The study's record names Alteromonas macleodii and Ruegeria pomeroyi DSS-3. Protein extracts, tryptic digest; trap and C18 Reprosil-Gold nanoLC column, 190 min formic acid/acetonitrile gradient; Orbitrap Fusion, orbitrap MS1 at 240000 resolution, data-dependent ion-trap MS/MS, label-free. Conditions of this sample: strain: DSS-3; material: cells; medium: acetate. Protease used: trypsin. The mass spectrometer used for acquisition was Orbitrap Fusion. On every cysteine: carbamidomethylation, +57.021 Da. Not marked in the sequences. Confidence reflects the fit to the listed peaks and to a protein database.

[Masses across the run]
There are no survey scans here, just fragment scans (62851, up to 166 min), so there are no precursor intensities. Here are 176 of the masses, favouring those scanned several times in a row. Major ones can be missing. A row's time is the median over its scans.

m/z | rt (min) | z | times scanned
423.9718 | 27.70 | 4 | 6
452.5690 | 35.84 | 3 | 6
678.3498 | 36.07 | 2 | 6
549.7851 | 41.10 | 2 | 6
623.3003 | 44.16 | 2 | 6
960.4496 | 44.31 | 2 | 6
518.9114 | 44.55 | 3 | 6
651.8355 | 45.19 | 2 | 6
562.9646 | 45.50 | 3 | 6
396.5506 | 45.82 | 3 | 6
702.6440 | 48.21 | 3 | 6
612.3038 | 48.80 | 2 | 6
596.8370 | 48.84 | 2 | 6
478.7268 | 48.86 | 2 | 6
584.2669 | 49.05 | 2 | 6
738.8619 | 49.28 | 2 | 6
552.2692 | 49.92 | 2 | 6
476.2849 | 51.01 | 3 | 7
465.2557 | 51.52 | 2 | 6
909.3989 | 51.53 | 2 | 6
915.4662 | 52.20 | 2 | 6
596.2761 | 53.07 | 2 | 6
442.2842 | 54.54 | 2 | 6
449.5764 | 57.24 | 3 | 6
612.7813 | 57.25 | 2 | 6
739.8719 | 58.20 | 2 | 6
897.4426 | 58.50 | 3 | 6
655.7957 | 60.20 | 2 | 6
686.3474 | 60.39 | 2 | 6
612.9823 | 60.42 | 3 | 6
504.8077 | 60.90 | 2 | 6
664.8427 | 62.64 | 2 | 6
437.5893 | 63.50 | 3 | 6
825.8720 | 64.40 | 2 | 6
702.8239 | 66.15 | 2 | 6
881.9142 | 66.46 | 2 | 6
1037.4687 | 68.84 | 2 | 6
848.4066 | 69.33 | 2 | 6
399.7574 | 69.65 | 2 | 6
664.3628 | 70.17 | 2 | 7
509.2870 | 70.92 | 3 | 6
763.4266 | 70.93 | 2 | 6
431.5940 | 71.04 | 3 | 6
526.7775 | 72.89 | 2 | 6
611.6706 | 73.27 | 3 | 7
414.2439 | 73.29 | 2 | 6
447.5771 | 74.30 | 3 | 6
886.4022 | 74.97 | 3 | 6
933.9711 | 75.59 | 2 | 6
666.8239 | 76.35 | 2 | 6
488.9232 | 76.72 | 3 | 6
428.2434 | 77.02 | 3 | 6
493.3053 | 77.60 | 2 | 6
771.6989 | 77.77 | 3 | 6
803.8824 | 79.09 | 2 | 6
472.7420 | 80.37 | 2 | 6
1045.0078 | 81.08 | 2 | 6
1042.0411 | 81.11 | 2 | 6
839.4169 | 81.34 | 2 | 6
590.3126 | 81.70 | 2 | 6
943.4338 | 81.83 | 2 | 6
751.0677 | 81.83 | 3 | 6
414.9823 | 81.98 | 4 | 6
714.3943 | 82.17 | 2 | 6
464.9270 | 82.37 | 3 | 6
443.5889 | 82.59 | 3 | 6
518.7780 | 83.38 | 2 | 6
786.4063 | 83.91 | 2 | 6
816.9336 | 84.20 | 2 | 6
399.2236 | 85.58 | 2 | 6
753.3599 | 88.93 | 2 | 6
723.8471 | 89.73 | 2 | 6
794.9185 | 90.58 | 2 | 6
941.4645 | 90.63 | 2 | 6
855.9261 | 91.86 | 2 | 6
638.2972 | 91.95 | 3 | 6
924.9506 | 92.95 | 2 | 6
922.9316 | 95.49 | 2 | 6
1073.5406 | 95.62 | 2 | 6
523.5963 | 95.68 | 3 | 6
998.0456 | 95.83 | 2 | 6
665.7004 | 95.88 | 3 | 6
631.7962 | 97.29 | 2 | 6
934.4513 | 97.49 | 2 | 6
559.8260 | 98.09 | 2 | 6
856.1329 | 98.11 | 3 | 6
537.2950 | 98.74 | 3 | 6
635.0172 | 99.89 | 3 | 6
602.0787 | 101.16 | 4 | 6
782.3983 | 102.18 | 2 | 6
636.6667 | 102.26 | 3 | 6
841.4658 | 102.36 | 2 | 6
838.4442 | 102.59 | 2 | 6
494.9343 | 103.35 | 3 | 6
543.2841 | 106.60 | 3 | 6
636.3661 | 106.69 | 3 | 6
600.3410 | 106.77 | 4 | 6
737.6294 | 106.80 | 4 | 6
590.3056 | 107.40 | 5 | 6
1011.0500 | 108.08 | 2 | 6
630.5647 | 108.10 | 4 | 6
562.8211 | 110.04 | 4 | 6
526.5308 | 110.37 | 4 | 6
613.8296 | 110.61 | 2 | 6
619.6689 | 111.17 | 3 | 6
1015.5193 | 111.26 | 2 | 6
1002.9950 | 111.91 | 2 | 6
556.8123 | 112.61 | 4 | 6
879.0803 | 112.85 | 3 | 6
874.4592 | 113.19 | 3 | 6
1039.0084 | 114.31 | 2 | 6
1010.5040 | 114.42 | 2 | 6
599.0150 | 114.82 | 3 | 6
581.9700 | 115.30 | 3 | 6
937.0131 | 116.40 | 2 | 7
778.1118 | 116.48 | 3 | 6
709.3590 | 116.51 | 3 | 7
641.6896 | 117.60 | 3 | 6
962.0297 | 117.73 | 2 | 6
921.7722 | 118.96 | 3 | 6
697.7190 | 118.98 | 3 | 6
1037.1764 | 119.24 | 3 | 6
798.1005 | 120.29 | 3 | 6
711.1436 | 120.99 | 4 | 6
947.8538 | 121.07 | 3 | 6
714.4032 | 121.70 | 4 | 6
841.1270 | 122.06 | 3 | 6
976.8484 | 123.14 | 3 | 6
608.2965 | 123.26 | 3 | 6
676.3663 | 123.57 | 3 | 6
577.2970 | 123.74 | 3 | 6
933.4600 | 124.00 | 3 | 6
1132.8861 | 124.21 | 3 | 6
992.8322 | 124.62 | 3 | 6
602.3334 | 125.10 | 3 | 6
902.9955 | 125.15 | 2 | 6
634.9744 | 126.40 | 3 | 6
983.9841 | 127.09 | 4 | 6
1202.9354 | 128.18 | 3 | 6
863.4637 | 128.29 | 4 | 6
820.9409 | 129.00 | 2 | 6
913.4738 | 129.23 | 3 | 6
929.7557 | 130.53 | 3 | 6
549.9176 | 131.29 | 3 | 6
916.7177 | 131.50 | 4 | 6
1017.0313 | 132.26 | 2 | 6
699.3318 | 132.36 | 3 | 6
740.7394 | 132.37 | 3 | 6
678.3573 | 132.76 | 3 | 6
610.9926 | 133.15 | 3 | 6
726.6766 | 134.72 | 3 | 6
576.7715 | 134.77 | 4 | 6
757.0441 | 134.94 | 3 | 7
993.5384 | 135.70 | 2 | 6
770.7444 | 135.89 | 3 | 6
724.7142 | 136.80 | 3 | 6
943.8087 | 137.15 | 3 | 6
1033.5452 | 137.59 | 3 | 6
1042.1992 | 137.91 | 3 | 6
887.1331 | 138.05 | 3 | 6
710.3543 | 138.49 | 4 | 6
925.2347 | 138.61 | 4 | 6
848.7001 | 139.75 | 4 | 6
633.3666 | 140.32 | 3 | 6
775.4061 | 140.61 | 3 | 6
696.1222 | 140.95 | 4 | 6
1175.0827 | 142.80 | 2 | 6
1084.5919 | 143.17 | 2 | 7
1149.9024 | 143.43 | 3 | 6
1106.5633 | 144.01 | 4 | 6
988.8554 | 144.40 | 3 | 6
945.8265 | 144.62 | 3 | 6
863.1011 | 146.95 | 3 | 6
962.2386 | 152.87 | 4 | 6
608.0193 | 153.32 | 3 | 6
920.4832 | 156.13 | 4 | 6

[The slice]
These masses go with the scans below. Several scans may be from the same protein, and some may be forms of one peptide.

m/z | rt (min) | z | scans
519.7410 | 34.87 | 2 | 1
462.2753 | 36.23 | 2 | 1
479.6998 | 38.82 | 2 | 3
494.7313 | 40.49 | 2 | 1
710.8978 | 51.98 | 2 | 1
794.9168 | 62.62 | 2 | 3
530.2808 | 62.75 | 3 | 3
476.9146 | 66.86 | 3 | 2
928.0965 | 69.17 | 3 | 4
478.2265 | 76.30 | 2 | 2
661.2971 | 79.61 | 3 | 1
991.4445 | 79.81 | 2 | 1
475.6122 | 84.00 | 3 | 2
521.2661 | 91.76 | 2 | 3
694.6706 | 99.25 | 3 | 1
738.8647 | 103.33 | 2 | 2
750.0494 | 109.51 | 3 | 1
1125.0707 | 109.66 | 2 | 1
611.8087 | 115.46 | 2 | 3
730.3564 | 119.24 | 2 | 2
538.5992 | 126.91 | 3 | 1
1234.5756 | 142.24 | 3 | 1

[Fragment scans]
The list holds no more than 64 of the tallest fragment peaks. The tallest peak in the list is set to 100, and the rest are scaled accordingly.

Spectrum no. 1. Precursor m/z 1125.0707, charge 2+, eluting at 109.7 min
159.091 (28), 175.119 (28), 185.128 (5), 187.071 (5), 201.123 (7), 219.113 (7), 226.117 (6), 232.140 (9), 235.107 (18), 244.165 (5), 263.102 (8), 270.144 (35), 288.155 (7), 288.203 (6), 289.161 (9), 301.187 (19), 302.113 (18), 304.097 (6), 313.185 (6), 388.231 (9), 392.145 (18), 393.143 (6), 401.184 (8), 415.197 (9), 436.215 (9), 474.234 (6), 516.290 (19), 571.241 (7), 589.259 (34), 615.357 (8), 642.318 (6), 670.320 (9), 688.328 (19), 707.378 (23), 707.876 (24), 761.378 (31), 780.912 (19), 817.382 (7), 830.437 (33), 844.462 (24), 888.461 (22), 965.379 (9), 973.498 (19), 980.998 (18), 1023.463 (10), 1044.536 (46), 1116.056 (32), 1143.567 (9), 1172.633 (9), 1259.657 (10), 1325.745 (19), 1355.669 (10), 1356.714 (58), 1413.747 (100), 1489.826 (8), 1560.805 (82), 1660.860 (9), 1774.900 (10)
Candidates:
1. SSIWDVFGPSKAEQTVQVNR at M+1, probability 99%
From: Uncharacterized protein (SPO3431, Q5LMY1)
Identified fragments:
Imm-W 159.091
y1 175.119
internal SI 201.123
b3-H2O 270.144
b3 288.155
y2 289.161
internal WD 302.113
internal PSK 313.185
y3 388.231
internal WDV 401.184
internal IWD 415.197
b4 474.234
y4 516.290
b5-H2O 571.241
b5 589.259
y5 615.357
b6-H2O 670.320
b6 688.328
y13++ 707.378
y13++ M+1 707.876
y14++ 780.912
b15++ 817.382
y15++ 830.437
y7 844.462
y8 973.498
y17++ 980.998
y9 1044.536
p-NH3++ 1116.056
y10 1172.633
y11 1259.657
y12 1356.714
y13 1413.747
y14 1560.805
y16 1774.900

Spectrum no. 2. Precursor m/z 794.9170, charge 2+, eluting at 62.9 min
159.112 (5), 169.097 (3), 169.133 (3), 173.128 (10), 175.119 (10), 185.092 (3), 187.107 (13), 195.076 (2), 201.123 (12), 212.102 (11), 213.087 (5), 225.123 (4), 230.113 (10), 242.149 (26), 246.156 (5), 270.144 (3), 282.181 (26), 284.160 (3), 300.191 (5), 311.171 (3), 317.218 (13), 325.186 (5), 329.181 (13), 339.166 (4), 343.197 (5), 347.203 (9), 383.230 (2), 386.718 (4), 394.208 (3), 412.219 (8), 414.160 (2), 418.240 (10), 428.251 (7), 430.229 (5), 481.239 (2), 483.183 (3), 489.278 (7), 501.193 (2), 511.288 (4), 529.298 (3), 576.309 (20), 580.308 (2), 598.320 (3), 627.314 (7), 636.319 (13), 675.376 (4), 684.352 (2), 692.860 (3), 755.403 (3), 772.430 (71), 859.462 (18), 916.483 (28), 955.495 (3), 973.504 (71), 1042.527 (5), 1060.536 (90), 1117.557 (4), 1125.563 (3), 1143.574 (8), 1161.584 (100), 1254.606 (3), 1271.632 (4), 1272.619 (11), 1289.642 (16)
Candidates:
1. VSLQTSGGSPVSAATAR, probability 99%
From: Uncharacterized protein (SPO3431, Q5LMY1)
Identified fragments:
a2 159.112
b2-H2O 169.097
internal SL-CO 173.128
y1 175.119
internal SP 185.092
b2 187.107
internal SL 201.123
internal QT-H2O 212.102
internal QT 230.113
internal LQ 242.149
y2 246.156
b3-H2O 282.181
internal SPV 284.160
b3 300.191
internal SLQ-H2O 311.171
internal LQT-H2O 325.186
internal SLQ 329.181
internal LQT 343.197
y3 347.203
y8++ 386.718
y4 418.240
b4 428.251
internal SLQT 430.229
y5 489.278
b5-H2O 511.288
b5 529.298
y6 576.309
b6-H2O 598.320
y14-H2O++ 636.319
y7 675.376
y15-H2O++ 692.860
y8-NH3 755.403
y8 772.430
y9 859.462
y10 916.483
y11-H2O 955.495
y11 973.504
y12-H2O 1042.527
y12 1060.536
y13-H2O 1143.574
y13 1161.584
y14-H2O 1271.632
y14-NH3 1272.619
y14 1289.642

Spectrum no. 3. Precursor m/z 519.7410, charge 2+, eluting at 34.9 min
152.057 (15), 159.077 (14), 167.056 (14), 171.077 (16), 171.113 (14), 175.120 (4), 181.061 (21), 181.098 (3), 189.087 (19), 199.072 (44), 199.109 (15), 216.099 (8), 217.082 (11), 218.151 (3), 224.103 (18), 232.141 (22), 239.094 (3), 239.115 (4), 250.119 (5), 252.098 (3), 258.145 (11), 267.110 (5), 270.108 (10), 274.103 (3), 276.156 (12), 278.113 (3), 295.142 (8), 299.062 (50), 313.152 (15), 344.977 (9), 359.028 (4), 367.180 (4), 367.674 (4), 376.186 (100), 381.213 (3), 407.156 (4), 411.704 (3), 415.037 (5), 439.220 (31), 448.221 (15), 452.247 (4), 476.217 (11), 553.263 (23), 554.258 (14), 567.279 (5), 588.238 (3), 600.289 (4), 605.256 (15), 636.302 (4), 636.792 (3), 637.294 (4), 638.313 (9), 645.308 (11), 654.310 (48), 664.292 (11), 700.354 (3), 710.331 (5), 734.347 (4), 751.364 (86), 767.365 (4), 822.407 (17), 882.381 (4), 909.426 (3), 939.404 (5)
Candidates:
1. ESAPTNYEK, probability 99%
From: Uncharacterized protein (SPO3431, Q5LMY1)
Identified fragments:
internal PT-CO 171.113
internal PT-H2O 181.098
a2 189.087
b2-H2O 199.072
internal PT 199.109
internal TN 216.099
b2 217.082
internal NY-CO 250.119
y2-H2O 258.145
b3-H2O 270.108
y2 276.156
internal NY 278.113
internal PTN-H2O 295.142
internal PTN 313.152
y6-H2O++ 367.180
y6-NH3++ 367.674
y6++ 376.186
internal NYE 407.156
y7++ 411.704
y3 439.220
internal PTNY 476.217
y4 553.263
internal PTNYE 605.256
y5-H2O 636.302
y5 654.310
y6 751.364
y7 822.407
y8 909.426
Probably co-isolated: TGDEADAYAK, charge 2, m/z 520.73; its peaks: b2 159.077, y2 218.151, b3 274.103, y3 381.213, y5 567.279, y6 638.313, y8 882.381, y9 939.404

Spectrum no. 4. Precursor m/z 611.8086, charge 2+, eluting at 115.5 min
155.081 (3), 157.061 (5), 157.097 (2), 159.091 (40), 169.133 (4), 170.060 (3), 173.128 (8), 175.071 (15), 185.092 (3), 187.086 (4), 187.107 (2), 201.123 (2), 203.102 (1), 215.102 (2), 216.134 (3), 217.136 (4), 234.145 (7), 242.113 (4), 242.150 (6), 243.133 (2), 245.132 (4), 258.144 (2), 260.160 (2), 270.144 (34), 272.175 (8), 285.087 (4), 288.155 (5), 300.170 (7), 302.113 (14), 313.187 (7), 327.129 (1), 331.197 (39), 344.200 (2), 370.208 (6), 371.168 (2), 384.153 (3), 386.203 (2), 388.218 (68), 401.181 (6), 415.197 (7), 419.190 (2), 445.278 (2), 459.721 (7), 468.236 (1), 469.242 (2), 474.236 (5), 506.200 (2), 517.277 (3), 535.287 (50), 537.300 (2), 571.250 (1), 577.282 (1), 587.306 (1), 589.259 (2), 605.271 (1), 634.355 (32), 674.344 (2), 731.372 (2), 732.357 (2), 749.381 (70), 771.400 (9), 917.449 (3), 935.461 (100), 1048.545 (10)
Candidates:
1. SSIWDVFGPSK, probability 99%
From: Uncharacterized protein (SPO3431, Q5LMY1)
Identified fragments:
internal GP 155.081
b2-H2O 157.061
internal PS-CO 157.097
Imm-W 159.091
internal SI-CO 173.128
b2 175.071
internal PS 185.092
internal DV-CO 187.107
internal SI 201.123
internal DV 215.102
y2-H2O 216.134
y2 234.145
internal GPS 242.113
a3 260.160
b3-H2O 270.144
internal IW-CO 272.175
b3 288.155
internal IW 300.170
internal WD 302.113
y3-H2O 313.187
y3 331.197
y4-H2O 370.208
y4 388.218
internal WDV 401.181
internal IWD 415.197
internal DVFG 419.190
y8-NH3++ 459.721
y8++ 468.236
b4 474.236
y5-H2O 517.277
y5 535.287
b5-H2O 571.250
b5 589.259
y6 634.355
y7-H2O 731.372
y7-NH3 732.357
y7 749.381
y8-H2O 917.449
y8 935.461
y9 1048.545

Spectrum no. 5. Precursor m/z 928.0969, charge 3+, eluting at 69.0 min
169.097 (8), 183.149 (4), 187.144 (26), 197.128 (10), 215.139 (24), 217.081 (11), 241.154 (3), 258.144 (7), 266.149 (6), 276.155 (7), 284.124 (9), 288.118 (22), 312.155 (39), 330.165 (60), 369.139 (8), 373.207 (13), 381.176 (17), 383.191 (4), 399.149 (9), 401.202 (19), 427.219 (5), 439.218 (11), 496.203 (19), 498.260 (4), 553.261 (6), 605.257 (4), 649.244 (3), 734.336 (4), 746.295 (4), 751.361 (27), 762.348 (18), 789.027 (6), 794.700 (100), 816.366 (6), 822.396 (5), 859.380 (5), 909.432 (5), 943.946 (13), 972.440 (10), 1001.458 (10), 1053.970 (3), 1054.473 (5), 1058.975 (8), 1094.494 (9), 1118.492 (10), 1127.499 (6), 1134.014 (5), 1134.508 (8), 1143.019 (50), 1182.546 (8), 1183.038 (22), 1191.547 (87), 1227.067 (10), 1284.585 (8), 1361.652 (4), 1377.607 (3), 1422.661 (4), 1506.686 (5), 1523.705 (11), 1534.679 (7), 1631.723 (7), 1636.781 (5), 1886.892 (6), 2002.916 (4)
Compared with scan 3, the neutral mass is about 1743.80 Da heavier. Recurring here: that scan's y2, y3, y4, y6, y7 and y8.
Candidates:
1. ITDAPPADDSYITNNRESAPTNYEK, probability 99%
From: Uncharacterized protein (SPO3431, Q5LMY1)
Identified fragments:
internal AP 169.097
a2 187.144
b2-H2O 197.128
b2 215.139
internal TD 217.081
y2-H2O 258.144
internal APP 266.149
y2 276.155
internal DAP 284.124
internal TDA 288.118
b3-H2O 312.155
b3 330.165
a4 373.207
internal DAPP 381.176
b4-H2O 383.191
internal PADD 399.149
b4 401.202
y3 439.218
internal PPADD 496.203
b5 498.260
y4 553.261
internal PTNYE 605.257
internal PADDSY 649.244
y6-NH3 734.336
y6 751.361
y13++ 762.348
y7 822.396
y8 909.432
y16++ 943.946
b18-NH3++ 972.440
y17++ 1001.458
y18++ 1058.975
y19++ 1094.494
y20-H2O++ 1134.014
y20-NH3++ 1134.508
y20++ 1143.019
y21-H2O++ 1182.546
y21-NH3++ 1183.038
y21++ 1191.547
y22++ 1227.067
y23++ 1284.585
y12 1422.661
y13-NH3 1506.686
y13 1523.705
y14 1636.781
y16 1886.892

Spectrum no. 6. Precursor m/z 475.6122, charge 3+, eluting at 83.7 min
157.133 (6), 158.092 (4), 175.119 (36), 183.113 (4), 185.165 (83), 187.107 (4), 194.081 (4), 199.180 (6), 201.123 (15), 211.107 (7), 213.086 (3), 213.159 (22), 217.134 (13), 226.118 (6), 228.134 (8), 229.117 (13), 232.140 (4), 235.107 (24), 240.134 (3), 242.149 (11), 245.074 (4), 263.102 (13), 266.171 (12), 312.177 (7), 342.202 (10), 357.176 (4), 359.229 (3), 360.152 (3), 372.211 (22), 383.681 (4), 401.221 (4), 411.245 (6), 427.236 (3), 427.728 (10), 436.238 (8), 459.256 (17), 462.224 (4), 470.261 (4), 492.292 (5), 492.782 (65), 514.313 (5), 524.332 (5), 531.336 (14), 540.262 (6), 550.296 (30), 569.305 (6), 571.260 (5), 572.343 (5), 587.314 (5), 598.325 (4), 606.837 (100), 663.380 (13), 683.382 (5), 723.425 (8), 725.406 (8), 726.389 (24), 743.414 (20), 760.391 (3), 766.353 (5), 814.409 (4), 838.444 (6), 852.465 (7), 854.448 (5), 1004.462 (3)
Candidates: no confident match

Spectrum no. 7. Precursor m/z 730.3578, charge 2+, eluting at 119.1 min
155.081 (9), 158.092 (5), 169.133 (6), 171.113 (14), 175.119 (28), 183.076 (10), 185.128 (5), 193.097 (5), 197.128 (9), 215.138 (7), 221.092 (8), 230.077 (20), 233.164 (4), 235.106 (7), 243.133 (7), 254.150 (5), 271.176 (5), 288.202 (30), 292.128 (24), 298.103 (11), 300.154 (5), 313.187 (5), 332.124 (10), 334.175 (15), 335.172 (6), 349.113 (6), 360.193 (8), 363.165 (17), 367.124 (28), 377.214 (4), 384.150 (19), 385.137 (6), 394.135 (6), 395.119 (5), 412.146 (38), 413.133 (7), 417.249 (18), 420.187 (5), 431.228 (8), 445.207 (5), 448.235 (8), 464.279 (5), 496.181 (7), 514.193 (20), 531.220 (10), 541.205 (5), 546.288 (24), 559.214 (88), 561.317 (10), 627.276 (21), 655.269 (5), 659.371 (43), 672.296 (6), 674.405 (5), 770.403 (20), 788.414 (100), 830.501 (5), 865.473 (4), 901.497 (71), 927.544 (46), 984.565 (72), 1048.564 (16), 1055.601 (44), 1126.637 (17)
Candidates:
1. (-17.03)-QADNFIELEELR, probability 99%
From: NYN domain-containing protein (SPO3206, Q5LNJ8)
Identified fragments:
a2 155.081
y1-NH3 158.092
y1 175.119
b2 183.076
internal IE-CO 215.138
internal DN 230.077
internal IE 243.133
y2-NH3 271.176
y2 288.202
b3 298.103
a4 384.150
b4-H2O 394.135
b4-NH3 395.119
b4 412.146
y3 417.249
a5 531.220
b5-H2O 541.205
y4 546.288
b5 559.214
b6-NH3 655.269
y5 659.371
b6 672.296
y6-H2O 770.403
y6 788.414
y7 901.497
y8 1048.564
Probably co-isolated: IGYAAGPVGLIAAMR, charge 2, m/z 730.41; its peaks: b2 171.113, b3 334.175, y4 448.235, y5 561.317, y6 674.405, y9 927.544, y10 984.565, y11 1055.601, y12 1126.637

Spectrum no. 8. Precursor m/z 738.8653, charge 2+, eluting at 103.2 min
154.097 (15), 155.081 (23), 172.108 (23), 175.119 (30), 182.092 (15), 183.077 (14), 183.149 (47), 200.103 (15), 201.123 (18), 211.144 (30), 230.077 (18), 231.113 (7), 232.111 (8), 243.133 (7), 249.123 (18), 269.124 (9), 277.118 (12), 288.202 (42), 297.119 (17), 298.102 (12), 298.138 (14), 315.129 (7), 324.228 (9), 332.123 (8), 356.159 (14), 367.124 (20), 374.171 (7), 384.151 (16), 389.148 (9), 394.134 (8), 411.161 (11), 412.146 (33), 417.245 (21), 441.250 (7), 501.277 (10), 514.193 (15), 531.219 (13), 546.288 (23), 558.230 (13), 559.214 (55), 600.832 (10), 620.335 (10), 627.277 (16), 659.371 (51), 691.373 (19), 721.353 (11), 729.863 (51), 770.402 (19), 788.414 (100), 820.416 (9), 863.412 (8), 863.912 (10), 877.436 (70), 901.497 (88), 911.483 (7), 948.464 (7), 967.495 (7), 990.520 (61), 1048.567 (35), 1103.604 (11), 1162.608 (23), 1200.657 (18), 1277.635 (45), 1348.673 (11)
Against scan 7, the neutral mass is about 17.02 Da heavier. Shared peaks include scan 7's y1, y2, y3, y4, y5, y6, y7 and y8.
Candidates:
1. QADNFIELEELR, probability 90%
From: NYN domain-containing protein (SPO3206, Q5LNJ8)
Identified fragments:
a2 172.108
y1 175.119
b2-H2O 182.092
b2-NH3 183.077
b2 200.103
internal DN 230.077
internal IE 243.133
y2 288.202
b3-H2O 297.119
b3-NH3 298.102
b3 315.129
b4-H2O 411.161
b4-NH3 412.146
y3 417.245
y4 546.288
b5-H2O 558.230
b5-NH3 559.214
y5 659.371
p-H2O++ 729.863
y6-H2O 770.402
y6 788.414
y7 901.497
y8 1048.567
y9 1162.608
y10 1277.635
y11 1348.673
Probably co-isolated: EFPILGEASLASSR, charge 2, m/z 738.89; its peaks: b2 277.118, b3 374.171, y6 620.335, y7 691.373, y8 820.416, y9 877.436, y10 990.520, y11 1103.604, y12 1200.657

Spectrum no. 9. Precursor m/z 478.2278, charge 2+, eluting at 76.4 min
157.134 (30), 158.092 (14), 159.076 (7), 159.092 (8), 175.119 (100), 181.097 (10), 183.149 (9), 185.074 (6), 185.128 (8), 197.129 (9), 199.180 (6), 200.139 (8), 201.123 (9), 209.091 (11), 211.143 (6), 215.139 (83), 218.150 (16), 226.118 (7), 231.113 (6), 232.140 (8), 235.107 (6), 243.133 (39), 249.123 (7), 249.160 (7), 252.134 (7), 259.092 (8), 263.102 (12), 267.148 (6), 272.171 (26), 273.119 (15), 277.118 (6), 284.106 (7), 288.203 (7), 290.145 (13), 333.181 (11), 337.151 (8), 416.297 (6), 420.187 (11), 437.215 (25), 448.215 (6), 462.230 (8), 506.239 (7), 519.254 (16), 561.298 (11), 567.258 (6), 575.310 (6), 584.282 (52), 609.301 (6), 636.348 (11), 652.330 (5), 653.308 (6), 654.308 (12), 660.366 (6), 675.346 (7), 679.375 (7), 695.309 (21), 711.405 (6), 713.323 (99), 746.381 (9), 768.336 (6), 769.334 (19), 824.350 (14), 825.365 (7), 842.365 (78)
Candidates:
1. IEEFFDR, probability 99%
From: Agmatinase (speB-4, Q5LKZ4)
Identified fragments:
y1-NH3 158.092
y1 175.119
a2 215.139
internal FD-CO 235.107
b2 243.133
internal EF-CO 249.123
internal EE 259.092
internal FD 263.102
y2-NH3 273.119
internal EF 277.118
y2 290.145
y3-NH3 420.187
y3 437.215
y4-NH3 567.258
y4 584.282
y5-H2O 695.309
y5 713.323
y6-H2O 824.350
y6 842.365

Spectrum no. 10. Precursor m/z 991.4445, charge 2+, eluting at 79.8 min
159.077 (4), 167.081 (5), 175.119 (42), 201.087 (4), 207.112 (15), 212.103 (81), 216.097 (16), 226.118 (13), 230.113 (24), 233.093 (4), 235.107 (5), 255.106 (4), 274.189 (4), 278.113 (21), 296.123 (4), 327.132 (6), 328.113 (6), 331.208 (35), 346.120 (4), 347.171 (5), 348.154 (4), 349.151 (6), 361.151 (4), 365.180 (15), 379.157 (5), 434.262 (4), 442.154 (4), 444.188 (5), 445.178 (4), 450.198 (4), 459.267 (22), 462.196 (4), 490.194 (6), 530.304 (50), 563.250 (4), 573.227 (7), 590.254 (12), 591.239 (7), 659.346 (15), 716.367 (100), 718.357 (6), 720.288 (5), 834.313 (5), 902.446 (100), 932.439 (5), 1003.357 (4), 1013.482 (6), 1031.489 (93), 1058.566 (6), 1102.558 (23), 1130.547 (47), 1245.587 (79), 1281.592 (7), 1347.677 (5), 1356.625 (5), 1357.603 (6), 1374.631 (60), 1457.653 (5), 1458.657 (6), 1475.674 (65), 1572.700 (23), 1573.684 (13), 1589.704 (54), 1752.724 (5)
Candidates:
1. GTAYNTEDVEWGEAQGVR, probability 99%
From: Agmatinase (speB-4, Q5LKZ4)
Identified fragments:
b2 159.077
y1 175.119
internal EA 201.087
internal AY-CO 207.112
b3-H2O 212.103
internal NT 216.097
b3 230.113
internal AY 235.107
y2 274.189
internal YN 278.113
y3 331.208
internal AYN 349.151
internal WGEA 444.188
internal TAYN 450.198
y4 459.267
b5-NH3 490.194
y5 530.304
b6-H2O 590.254
b6-NH3 591.239
y6 659.346
y7 716.367
b7-NH3 720.288
y8 902.446
y9-H2O 1013.482
y9 1031.489
y10 1130.547
y11 1245.587
y12-H2O 1356.625
y12-NH3 1357.603
y12 1374.631
y13-H2O 1457.653
y13-NH3 1458.657
y13 1475.674
y14-NH3 1572.700
y14 1589.704

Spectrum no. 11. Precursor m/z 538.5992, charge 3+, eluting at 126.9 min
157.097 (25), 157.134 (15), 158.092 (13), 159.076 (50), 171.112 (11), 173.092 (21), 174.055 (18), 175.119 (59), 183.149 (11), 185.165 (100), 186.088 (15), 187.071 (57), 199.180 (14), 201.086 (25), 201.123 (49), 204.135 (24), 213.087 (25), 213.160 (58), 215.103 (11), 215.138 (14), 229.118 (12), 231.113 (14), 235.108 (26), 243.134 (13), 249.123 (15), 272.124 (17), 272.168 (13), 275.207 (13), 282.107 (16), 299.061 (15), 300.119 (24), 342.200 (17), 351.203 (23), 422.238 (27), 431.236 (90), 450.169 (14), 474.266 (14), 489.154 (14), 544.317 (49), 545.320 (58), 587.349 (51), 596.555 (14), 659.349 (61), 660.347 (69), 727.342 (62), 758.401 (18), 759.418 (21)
Candidates: no reliable match

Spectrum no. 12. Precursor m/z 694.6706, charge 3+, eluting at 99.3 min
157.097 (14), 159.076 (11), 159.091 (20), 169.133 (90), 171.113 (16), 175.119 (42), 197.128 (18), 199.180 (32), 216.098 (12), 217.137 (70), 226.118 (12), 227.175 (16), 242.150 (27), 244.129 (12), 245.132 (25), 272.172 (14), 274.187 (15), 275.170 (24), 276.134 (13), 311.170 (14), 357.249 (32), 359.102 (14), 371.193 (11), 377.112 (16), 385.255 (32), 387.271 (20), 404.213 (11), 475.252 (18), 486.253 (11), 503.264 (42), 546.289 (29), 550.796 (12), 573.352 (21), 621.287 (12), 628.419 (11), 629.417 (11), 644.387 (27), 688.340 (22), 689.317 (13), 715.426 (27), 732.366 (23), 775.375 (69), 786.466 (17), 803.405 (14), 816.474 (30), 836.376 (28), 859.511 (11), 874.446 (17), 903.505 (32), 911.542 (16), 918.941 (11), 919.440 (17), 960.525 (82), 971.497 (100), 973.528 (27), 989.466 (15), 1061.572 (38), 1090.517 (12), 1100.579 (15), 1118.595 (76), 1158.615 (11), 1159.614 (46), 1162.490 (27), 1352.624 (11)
Candidates:
1. SQKDTEFFQPVSGMDLPR, probability 99%
From: Agmatinase (speB-4, Q5LKZ4)
Identified fragments:
y1 175.119
b2 216.098
internal VSG-H2O 226.118
internal VSG 244.129
y2 272.172
y3 385.255
y9++ 486.253
y6 688.340
y7 775.375
b7 836.376
y8 874.446
y9 971.497
y17-NH3++ 989.466
Probably co-isolated: IMAGLDKDFTGEAWAAEGAK, charge 3, m/z 694.34; its peaks: b2 245.132, y3 275.170, y4 404.213, y5 475.252, y6 546.289, y7 732.366, y8 803.405, y11 1090.517

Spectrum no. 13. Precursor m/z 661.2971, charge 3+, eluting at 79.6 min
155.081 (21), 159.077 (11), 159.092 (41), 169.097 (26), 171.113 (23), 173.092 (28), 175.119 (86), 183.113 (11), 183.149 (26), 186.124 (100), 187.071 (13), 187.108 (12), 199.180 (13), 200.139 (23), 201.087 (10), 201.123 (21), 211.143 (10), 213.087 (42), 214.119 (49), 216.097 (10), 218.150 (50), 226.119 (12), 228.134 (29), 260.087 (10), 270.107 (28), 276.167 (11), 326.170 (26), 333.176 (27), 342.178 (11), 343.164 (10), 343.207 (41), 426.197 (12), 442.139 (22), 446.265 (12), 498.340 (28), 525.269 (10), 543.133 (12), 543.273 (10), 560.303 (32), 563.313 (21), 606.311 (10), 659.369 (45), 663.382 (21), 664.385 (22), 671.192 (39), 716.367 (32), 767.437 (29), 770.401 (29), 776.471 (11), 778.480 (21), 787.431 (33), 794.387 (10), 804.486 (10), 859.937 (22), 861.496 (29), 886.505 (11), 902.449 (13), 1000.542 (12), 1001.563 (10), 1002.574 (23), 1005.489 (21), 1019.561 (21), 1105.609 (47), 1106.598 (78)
Same neutral mass as scan 10, at another charge and at about the same time. The peaks in common include that scan's b2, y1, y7 and y8.
Candidates:
1. GTAYNTEDVEWGEAQGVR, probability 60%
From: Agmatinase (speB-4, Q5LKZ4), if the peptide is right
Identified fragments:
b2 159.077
Imm-W 159.092
y1 175.119
y7 716.367
y8 902.449

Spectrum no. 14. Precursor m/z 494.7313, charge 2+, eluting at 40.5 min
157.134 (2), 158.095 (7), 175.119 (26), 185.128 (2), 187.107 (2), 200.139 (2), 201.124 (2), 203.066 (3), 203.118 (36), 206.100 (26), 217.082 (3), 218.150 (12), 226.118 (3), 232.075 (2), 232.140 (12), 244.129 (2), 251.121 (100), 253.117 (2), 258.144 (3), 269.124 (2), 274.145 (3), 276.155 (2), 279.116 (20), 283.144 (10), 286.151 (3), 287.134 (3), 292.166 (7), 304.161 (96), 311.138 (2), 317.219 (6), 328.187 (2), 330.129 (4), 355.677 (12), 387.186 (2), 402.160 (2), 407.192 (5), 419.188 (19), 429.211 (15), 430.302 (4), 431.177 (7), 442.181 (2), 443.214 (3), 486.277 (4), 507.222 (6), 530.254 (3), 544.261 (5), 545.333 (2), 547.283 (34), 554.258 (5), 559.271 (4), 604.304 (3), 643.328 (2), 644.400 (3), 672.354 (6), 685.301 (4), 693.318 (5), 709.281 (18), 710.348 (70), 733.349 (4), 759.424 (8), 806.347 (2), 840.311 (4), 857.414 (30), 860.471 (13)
Candidates:
1. MFYKDER, probability 99%
From: NYN domain-containing protein (SPO3206, Q5LNJ8)
Identified fragments:
y1 175.119
internal KD 244.129
a2 251.121
y4++ 274.145
b2 279.116
internal FY-CO 283.144
y2-H2O 286.151
y2-NH3 287.134
internal YK 292.166
y2 304.161
internal FY 311.138
y5++ 355.677
y3-NH3 402.160
internal YKD 407.192
y3 419.188
y6++ 429.211
b3 442.181
y4-NH3 530.254
y4 547.283
internal FYKD 554.258
b5 685.301
y5-NH3 693.318
y5 710.348
y6 857.414
Probably co-isolated: KTDVDIVAK, charge 2, m/z 494.79; its peaks: y2 218.150, y3 317.219, y4 430.302, b5 559.271, y6 644.400, b6 672.354, y7 759.424, y8 860.471

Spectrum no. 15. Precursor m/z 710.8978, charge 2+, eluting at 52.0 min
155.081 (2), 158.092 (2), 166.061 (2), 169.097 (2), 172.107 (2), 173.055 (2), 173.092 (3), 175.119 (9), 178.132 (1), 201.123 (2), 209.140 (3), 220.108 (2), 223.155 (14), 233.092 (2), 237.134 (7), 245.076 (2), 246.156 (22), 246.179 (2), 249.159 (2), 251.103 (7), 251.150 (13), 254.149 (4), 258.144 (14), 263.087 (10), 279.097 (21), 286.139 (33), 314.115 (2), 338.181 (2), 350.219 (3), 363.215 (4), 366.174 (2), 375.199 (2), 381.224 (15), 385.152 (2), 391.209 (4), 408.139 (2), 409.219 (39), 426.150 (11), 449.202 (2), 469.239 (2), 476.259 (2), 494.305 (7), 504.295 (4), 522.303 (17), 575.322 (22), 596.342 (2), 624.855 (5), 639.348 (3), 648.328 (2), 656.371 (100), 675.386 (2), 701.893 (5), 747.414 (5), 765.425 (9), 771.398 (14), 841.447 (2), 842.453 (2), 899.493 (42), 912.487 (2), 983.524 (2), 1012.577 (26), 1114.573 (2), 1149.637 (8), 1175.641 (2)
Candidates:
1. ATVHIKDPALEAR, probability 99%
From: Uncharacterized protein (SPO3431, Q5LMY1)
Identified fragments:
b2-H2O 155.081
y1-NH3 158.092
internal PA 169.097
b2 173.092
y1 175.119
internal TV 201.123
internal VH-CO 209.140
internal HI-CO 223.155
internal VH 237.134
y2 246.156
internal HI 251.150
b3-H2O 254.149
internal TVH 338.181
internal VHI 350.219
y3 375.199
a4 381.224
b4-H2O 391.209
b4 409.219
a5 494.305
b5-H2O 504.295
b5 522.303
y10++ 575.322
y11++ 624.855
y6-NH3 639.348
y6 656.371
y12++ 675.386
p-H2O++ 701.893
b7-H2O 747.414
b7 765.425
y7 771.398
y8 899.493
y9 1012.577
y10 1149.637
b11 1175.641

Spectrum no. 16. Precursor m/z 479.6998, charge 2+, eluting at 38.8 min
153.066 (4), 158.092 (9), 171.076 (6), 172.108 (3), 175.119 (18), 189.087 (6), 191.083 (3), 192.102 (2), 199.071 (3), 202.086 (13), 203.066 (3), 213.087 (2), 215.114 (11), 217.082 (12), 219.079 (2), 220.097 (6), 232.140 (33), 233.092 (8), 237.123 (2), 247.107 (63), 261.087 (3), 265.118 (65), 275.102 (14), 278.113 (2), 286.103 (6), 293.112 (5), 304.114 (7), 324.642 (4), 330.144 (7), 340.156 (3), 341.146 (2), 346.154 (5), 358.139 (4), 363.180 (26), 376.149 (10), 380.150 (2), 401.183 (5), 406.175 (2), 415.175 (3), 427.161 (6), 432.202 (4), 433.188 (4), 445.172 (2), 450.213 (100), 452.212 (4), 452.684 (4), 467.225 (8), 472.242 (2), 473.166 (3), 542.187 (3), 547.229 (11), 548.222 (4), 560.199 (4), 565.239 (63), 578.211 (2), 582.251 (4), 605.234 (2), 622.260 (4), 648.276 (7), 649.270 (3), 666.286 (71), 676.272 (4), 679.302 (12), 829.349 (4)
Candidates:
1. EYTDSMGR, probability 99%
From: NYN domain-containing protein (SPO3206, Q5LNJ8)
Identified fragments:
y1-NH3 158.092
y1 175.119
internal TD-CO 189.087
internal SM-CO 191.083
internal TD-H2O 199.071
internal DS 203.066
y2-NH3 215.114
internal TD 217.082
internal SM 219.079
y2 232.140
a2 265.118
b2-H2O 275.102
internal TDS-H2O 286.103
b2 293.112
internal TDS 304.114
y6-H2O++ 324.642
y3-NH3 346.154
y3 363.180
b3-H2O 376.149
y7-H2O++ 406.175
y7++ 415.175
y4-H2O 432.202
y4-NH3 433.188
y4 450.213
y5-H2O 547.229
y5 565.239
b5-H2O 578.211
y6-H2O 648.276
y6 666.286
y7 829.349

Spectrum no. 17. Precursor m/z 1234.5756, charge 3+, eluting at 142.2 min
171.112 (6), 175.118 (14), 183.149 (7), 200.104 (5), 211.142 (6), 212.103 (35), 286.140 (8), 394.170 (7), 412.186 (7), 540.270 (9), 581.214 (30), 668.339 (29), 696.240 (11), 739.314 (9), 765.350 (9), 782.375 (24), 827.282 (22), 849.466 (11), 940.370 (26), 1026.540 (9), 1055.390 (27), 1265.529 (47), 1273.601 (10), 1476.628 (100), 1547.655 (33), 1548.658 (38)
Candidates:
1. AGNPATGVNPFALVNCADLGDVAPNPIDIMDCMDR at M+1, probability 85%
2. AGNPATGVNPFALVN(+0.98)CADLGDVAPNPIDIMDCMDR, probability 5%
From: Agmatinase (speB-4, Q5LKZ4)
Identified fragments (first sequence):
internal LG 171.112
y1 175.118
internal PI-CO 183.149
internal PI 211.142
internal NP 212.103
internal DLG 286.140
b5-NH3 394.170
y4 581.214
b8 668.339
y5 696.240
b9-NH3 765.350
b9 782.375
y6 827.282
y7 940.370
y8 1055.390
y10 1265.529
y12 1476.628
y13 1547.655
y13 M+1 1548.658

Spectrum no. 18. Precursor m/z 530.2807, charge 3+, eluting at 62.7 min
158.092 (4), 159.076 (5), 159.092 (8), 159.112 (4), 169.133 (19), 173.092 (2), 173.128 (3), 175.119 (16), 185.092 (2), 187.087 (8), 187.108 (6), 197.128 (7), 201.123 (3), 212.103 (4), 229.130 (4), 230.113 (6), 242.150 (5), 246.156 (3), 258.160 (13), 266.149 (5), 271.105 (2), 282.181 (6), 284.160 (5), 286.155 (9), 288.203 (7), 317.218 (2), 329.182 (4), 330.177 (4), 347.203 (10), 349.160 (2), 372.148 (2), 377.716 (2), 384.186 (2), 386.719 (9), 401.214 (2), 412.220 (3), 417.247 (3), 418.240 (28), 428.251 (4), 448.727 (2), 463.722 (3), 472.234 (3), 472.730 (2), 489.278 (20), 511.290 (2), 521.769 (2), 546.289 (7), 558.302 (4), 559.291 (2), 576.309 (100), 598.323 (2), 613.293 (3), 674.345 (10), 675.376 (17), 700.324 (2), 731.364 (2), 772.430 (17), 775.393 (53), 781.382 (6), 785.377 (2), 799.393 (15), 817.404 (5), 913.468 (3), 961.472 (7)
Same neutral mass as scan 2, in a different charge state and at about the same time. Shared peaks include scan 2's y2, y3, y4, y5, y6, y7, y8 and y8++.
Candidates:
1. VSLQTSGGSPVSAATAR, probability 99%
From: Uncharacterized protein (SPO3431, Q5LMY1)
Identified fragments:
y1-NH3 158.092
internal SA 159.076
a2 159.112
internal PV-CO 169.133
internal AT 173.092
internal SL-CO 173.128
y1 175.119
internal SP 185.092
b2 187.108
internal PV 197.128
internal SL 201.123
internal QT-H2O 212.103
y2-NH3 229.130
internal QT 230.113
internal LQ 242.150
y2 246.156
internal SPV-H2O 266.149
b3-H2O 282.181
internal SPV 284.160
internal SLQ 329.182
y3-NH3 330.177
y3 347.203
y8-H2O++ 377.716
y8++ 386.719
y4-NH3 401.214
y4 418.240
b4 428.251
y5 489.278
b5-H2O 511.290
y12-H2O++ 521.769
y6-H2O 558.302
y6 576.309
b6-H2O 598.323
y7 675.376
y8 772.430
b9-H2O 799.393
b9 817.404
Probably co-isolated: VWTQEELR, charge 2, m/z 530.77; its peaks: b2 286.155, y2 288.203, y3 417.247, y4 546.289, y5 674.345, y6 775.393, y7 961.472

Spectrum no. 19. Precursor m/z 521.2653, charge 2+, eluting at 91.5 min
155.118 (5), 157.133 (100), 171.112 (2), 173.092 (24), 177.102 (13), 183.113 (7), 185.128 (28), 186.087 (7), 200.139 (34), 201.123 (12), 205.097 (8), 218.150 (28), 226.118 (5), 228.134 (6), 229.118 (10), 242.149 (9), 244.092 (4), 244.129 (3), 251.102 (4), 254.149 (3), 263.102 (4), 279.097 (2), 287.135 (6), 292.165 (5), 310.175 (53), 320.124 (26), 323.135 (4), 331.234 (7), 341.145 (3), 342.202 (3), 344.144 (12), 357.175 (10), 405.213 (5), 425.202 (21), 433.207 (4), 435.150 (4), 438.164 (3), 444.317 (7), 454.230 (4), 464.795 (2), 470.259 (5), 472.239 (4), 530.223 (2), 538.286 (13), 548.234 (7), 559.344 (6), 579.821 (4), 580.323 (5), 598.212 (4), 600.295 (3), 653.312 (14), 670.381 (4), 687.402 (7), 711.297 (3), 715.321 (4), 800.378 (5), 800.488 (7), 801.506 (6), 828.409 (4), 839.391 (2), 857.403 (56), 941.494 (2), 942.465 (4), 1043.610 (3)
Candidates:
1. ALGFDIDYK, probability 99%
From: NYN domain-containing protein (SPO3206, Q5LNJ8)
Identified fragments:
a2 157.133
internal LG 171.112
internal GF-CO 177.102
b2 185.128
internal DI-CO 201.123
internal GF 205.097
internal DI 229.118
b3 242.149
internal DY-CO 251.102
internal FD 263.102
internal DY 279.097
y2-H2O 292.165
y2 310.175
internal GFD 320.124
internal DID 344.144
y3 425.202
internal LGFD 433.207
y4 538.286
y5 653.312
y6 800.378
y7-H2O 839.391
y7 857.403
Probably co-isolated: TANIDDKLQDLIAK, charge 3, m/z 519.95; its peaks: b2 173.092, y2 218.150, b3 287.135, y3 331.234, y4 444.317, y5 559.344, y6 687.402, y7 800.488, y9 1043.610

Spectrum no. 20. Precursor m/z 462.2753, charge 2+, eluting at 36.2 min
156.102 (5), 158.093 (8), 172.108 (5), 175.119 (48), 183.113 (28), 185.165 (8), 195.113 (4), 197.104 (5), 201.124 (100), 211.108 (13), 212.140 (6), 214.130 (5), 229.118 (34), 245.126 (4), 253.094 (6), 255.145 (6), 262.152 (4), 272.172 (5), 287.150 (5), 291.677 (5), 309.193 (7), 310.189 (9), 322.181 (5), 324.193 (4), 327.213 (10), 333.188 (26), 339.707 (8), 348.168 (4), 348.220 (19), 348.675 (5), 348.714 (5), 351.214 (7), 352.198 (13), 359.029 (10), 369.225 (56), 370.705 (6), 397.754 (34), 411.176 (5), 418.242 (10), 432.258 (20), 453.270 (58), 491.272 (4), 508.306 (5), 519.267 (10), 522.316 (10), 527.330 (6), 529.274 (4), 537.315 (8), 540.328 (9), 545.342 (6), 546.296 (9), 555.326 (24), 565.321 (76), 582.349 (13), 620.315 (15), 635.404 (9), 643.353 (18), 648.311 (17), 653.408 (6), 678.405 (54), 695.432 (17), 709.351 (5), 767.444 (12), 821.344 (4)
Candidates:
1. EVIGRPPR, probability 99%
From: NYN domain-containing protein (SPO3206, Q5LNJ8)
Identified fragments:
y1-NH3 158.093
y1 175.119
internal PP 195.113
a2 201.124
b2-H2O 211.108
internal GR 214.130
b2 229.118
y2-NH3 255.145
y2 272.172
y5++ 291.677
b3-H2O 324.193
internal IGR 327.213
y6-NH3++ 339.707
y6++ 348.220
y3-H2O 351.214
y3-NH3 352.198
y3 369.225
y7++ 397.754
p-H2O++ 453.270
a5 527.330
b5-H2O 537.315
b5 555.326
y5-NH3 565.321
y5 582.349
y6-NH3 678.405
y6 695.432
Probably co-isolated: FRSQEPPQTAAR, charge 3, m/z 463.24; its peaks: y4 418.242, b4 519.267, y6 643.353, b5 648.311

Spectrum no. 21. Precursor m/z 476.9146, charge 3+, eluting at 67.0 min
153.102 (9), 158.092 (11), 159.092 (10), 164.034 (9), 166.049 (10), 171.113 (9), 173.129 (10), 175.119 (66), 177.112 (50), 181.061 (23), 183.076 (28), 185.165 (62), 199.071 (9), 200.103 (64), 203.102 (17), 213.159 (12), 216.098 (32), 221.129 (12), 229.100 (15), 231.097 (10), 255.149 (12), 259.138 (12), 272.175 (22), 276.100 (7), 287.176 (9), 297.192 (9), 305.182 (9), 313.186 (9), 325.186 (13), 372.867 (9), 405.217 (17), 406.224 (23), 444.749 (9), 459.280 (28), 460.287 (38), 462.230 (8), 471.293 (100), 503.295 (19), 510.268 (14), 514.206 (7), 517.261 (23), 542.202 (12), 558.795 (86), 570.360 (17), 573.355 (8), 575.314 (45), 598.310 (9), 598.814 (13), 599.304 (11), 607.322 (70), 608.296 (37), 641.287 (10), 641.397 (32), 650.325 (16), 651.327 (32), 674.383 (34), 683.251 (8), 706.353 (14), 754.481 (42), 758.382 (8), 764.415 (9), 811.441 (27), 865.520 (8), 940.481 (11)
Candidates:
1. SQPPMISDELRR, probability 98%
From: NYN domain-containing protein (SPO3206, Q5LNJ8)
Identified fragments:
y1-NH3 158.092
y1 175.119
b2-NH3 199.071
b2 216.098
y4++ 287.176
y9+++ 372.867
y10+++ 405.217
y7++ 444.749
y8++ 510.268
y9++ 558.795
y10-NH3++ 598.814
y10++ 607.322
y6-NH3 758.382

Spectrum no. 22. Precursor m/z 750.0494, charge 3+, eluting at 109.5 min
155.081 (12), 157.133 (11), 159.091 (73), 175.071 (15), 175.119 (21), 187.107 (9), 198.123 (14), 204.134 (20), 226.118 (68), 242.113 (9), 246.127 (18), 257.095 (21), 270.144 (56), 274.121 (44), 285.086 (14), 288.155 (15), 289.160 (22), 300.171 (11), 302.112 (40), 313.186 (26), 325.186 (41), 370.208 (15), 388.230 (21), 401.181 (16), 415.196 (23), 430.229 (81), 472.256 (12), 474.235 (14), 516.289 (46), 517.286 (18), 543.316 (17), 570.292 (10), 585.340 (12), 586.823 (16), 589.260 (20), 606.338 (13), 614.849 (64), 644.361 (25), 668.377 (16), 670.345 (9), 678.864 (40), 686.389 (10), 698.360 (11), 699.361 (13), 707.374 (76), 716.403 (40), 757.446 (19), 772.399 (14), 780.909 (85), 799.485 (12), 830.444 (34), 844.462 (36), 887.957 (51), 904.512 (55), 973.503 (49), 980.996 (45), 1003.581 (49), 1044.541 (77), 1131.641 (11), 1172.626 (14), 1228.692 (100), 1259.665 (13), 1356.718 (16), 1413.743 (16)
Against scan 4, this peptide measures about 1025.52 Da heavier. Shared peaks include that scan's b2, b3, b4 and b5. Shifted by that mass, divided by the ion's charge: that scan's y2 to 1259.665 (y11 here), y3 to 1356.718 (y12 here), y4 to 1413.743 (y13 here), y8++ to 980.996 (y17++ here).
Candidates:
1. SSIWDVFGPSKAEQTVQVNR, probability 99%
From: Uncharacterized protein (SPO3431, Q5LMY1)
Identified fragments:
internal GP 155.081
Imm-W 159.091
b2 175.071
y1 175.119
internal GPS 242.113
b3-H2O 270.144
b3 288.155
y2 289.160
internal IW 300.171
internal WD 302.112
internal PSK 313.186
internal GPSK 370.208
y3 388.230
internal WDV 401.181
internal IWD 415.196
b4 474.235
y4 516.289
y10++ 586.823
b5 589.260
y12-NH3++ 670.345
y12++ 678.864
y13++ 707.374
y6 716.403
y14-NH3++ 772.399
y14++ 780.909
y15++ 830.444
y7 844.462
y16++ 887.957
y8 973.503
y17++ 980.996
y9 1044.541
y10 1172.626
y11 1259.665
y12 1356.718
y13 1413.743

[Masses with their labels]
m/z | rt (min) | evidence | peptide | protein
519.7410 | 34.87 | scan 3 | ESAPTNYEK | Uncharacterized protein (Q5LMY1)
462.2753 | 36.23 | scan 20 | EVIGRPPR | NYN domain-containing protein (Q5LNJ8)
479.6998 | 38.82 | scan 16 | EYTDSMGR | NYN domain-containing protein (Q5LNJ8)
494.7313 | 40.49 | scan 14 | MFYKDER | NYN domain-containing protein (Q5LNJ8)
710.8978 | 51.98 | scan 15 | ATVHIKDPALEAR | Uncharacterized protein (Q5LMY1)
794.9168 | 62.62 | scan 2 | VSLQTSGGSPVSAATAR | Uncharacterized protein (Q5LMY1)
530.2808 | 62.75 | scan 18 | VSLQTSGGSPVSAATAR | Uncharacterized protein (Q5LMY1)
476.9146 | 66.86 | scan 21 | SQPPMISDELRR | NYN domain-containing protein (Q5LNJ8)
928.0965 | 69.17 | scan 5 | ITDAPPADDSYITNNRESAPTNYEK | Uncharacterized protein (Q5LMY1)
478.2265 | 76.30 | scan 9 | IEEFFDR | speB-4
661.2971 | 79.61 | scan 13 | GTAYNTEDVEWGEAQGVR (uncertain) | speB-4, if the peptide is right
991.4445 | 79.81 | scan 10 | GTAYNTEDVEWGEAQGVR | speB-4
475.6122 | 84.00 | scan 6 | unknown | -
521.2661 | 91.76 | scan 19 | ALGFDIDYK | NYN domain-containing protein (Q5LNJ8)
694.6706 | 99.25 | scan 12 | SQKDTEFFQPVSGMDLPR | speB-4
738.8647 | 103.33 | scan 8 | QADNFIELEELR | NYN domain-containing protein (Q5LNJ8)
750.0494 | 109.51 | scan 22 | SSIWDVFGPSKAEQTVQVNR | Uncharacterized protein (Q5LMY1)
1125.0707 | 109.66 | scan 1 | SSIWDVFGPSKAEQTVQVNR at M+1 | Uncharacterized protein (Q5LMY1)
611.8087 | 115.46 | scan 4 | SSIWDVFGPSK | Uncharacterized protein (Q5LMY1)
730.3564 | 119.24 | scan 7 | (-17.03)-QADNFIELEELR | NYN domain-containing protein (Q5LNJ8)
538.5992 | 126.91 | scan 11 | unknown | -
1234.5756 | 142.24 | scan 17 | AGNPATGVNPFALVNCADLGDVAPNPIDIMDCMDR at M+1 | speB-4

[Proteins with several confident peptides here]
- Scans 1, 2, 3, 4, 5, 15, 18 and 22: 6 peptides of Uncharacterized protein (SPO3431, Q5LMY1). These scans cover residues 31-75, 116-128 and 132-148 of its 168 residues.
- Scans 7, 8, 14, 16, 19, 20 and 21: 6 peptides of NYN domain-containing protein (SPO3206, Q5LNJ8). These scans cover residues 1-7, 23-31, 82-89 and 145-176 of its 190 residues.
- Scans 9, 10, 12 and 17: 4 peptides of Agmatinase (speB-4, Q5LKZ4). These scans cover residues 2-19, 77-111, 197-214 and 218-224 of its 328 residues. Scan 13 may belong here too.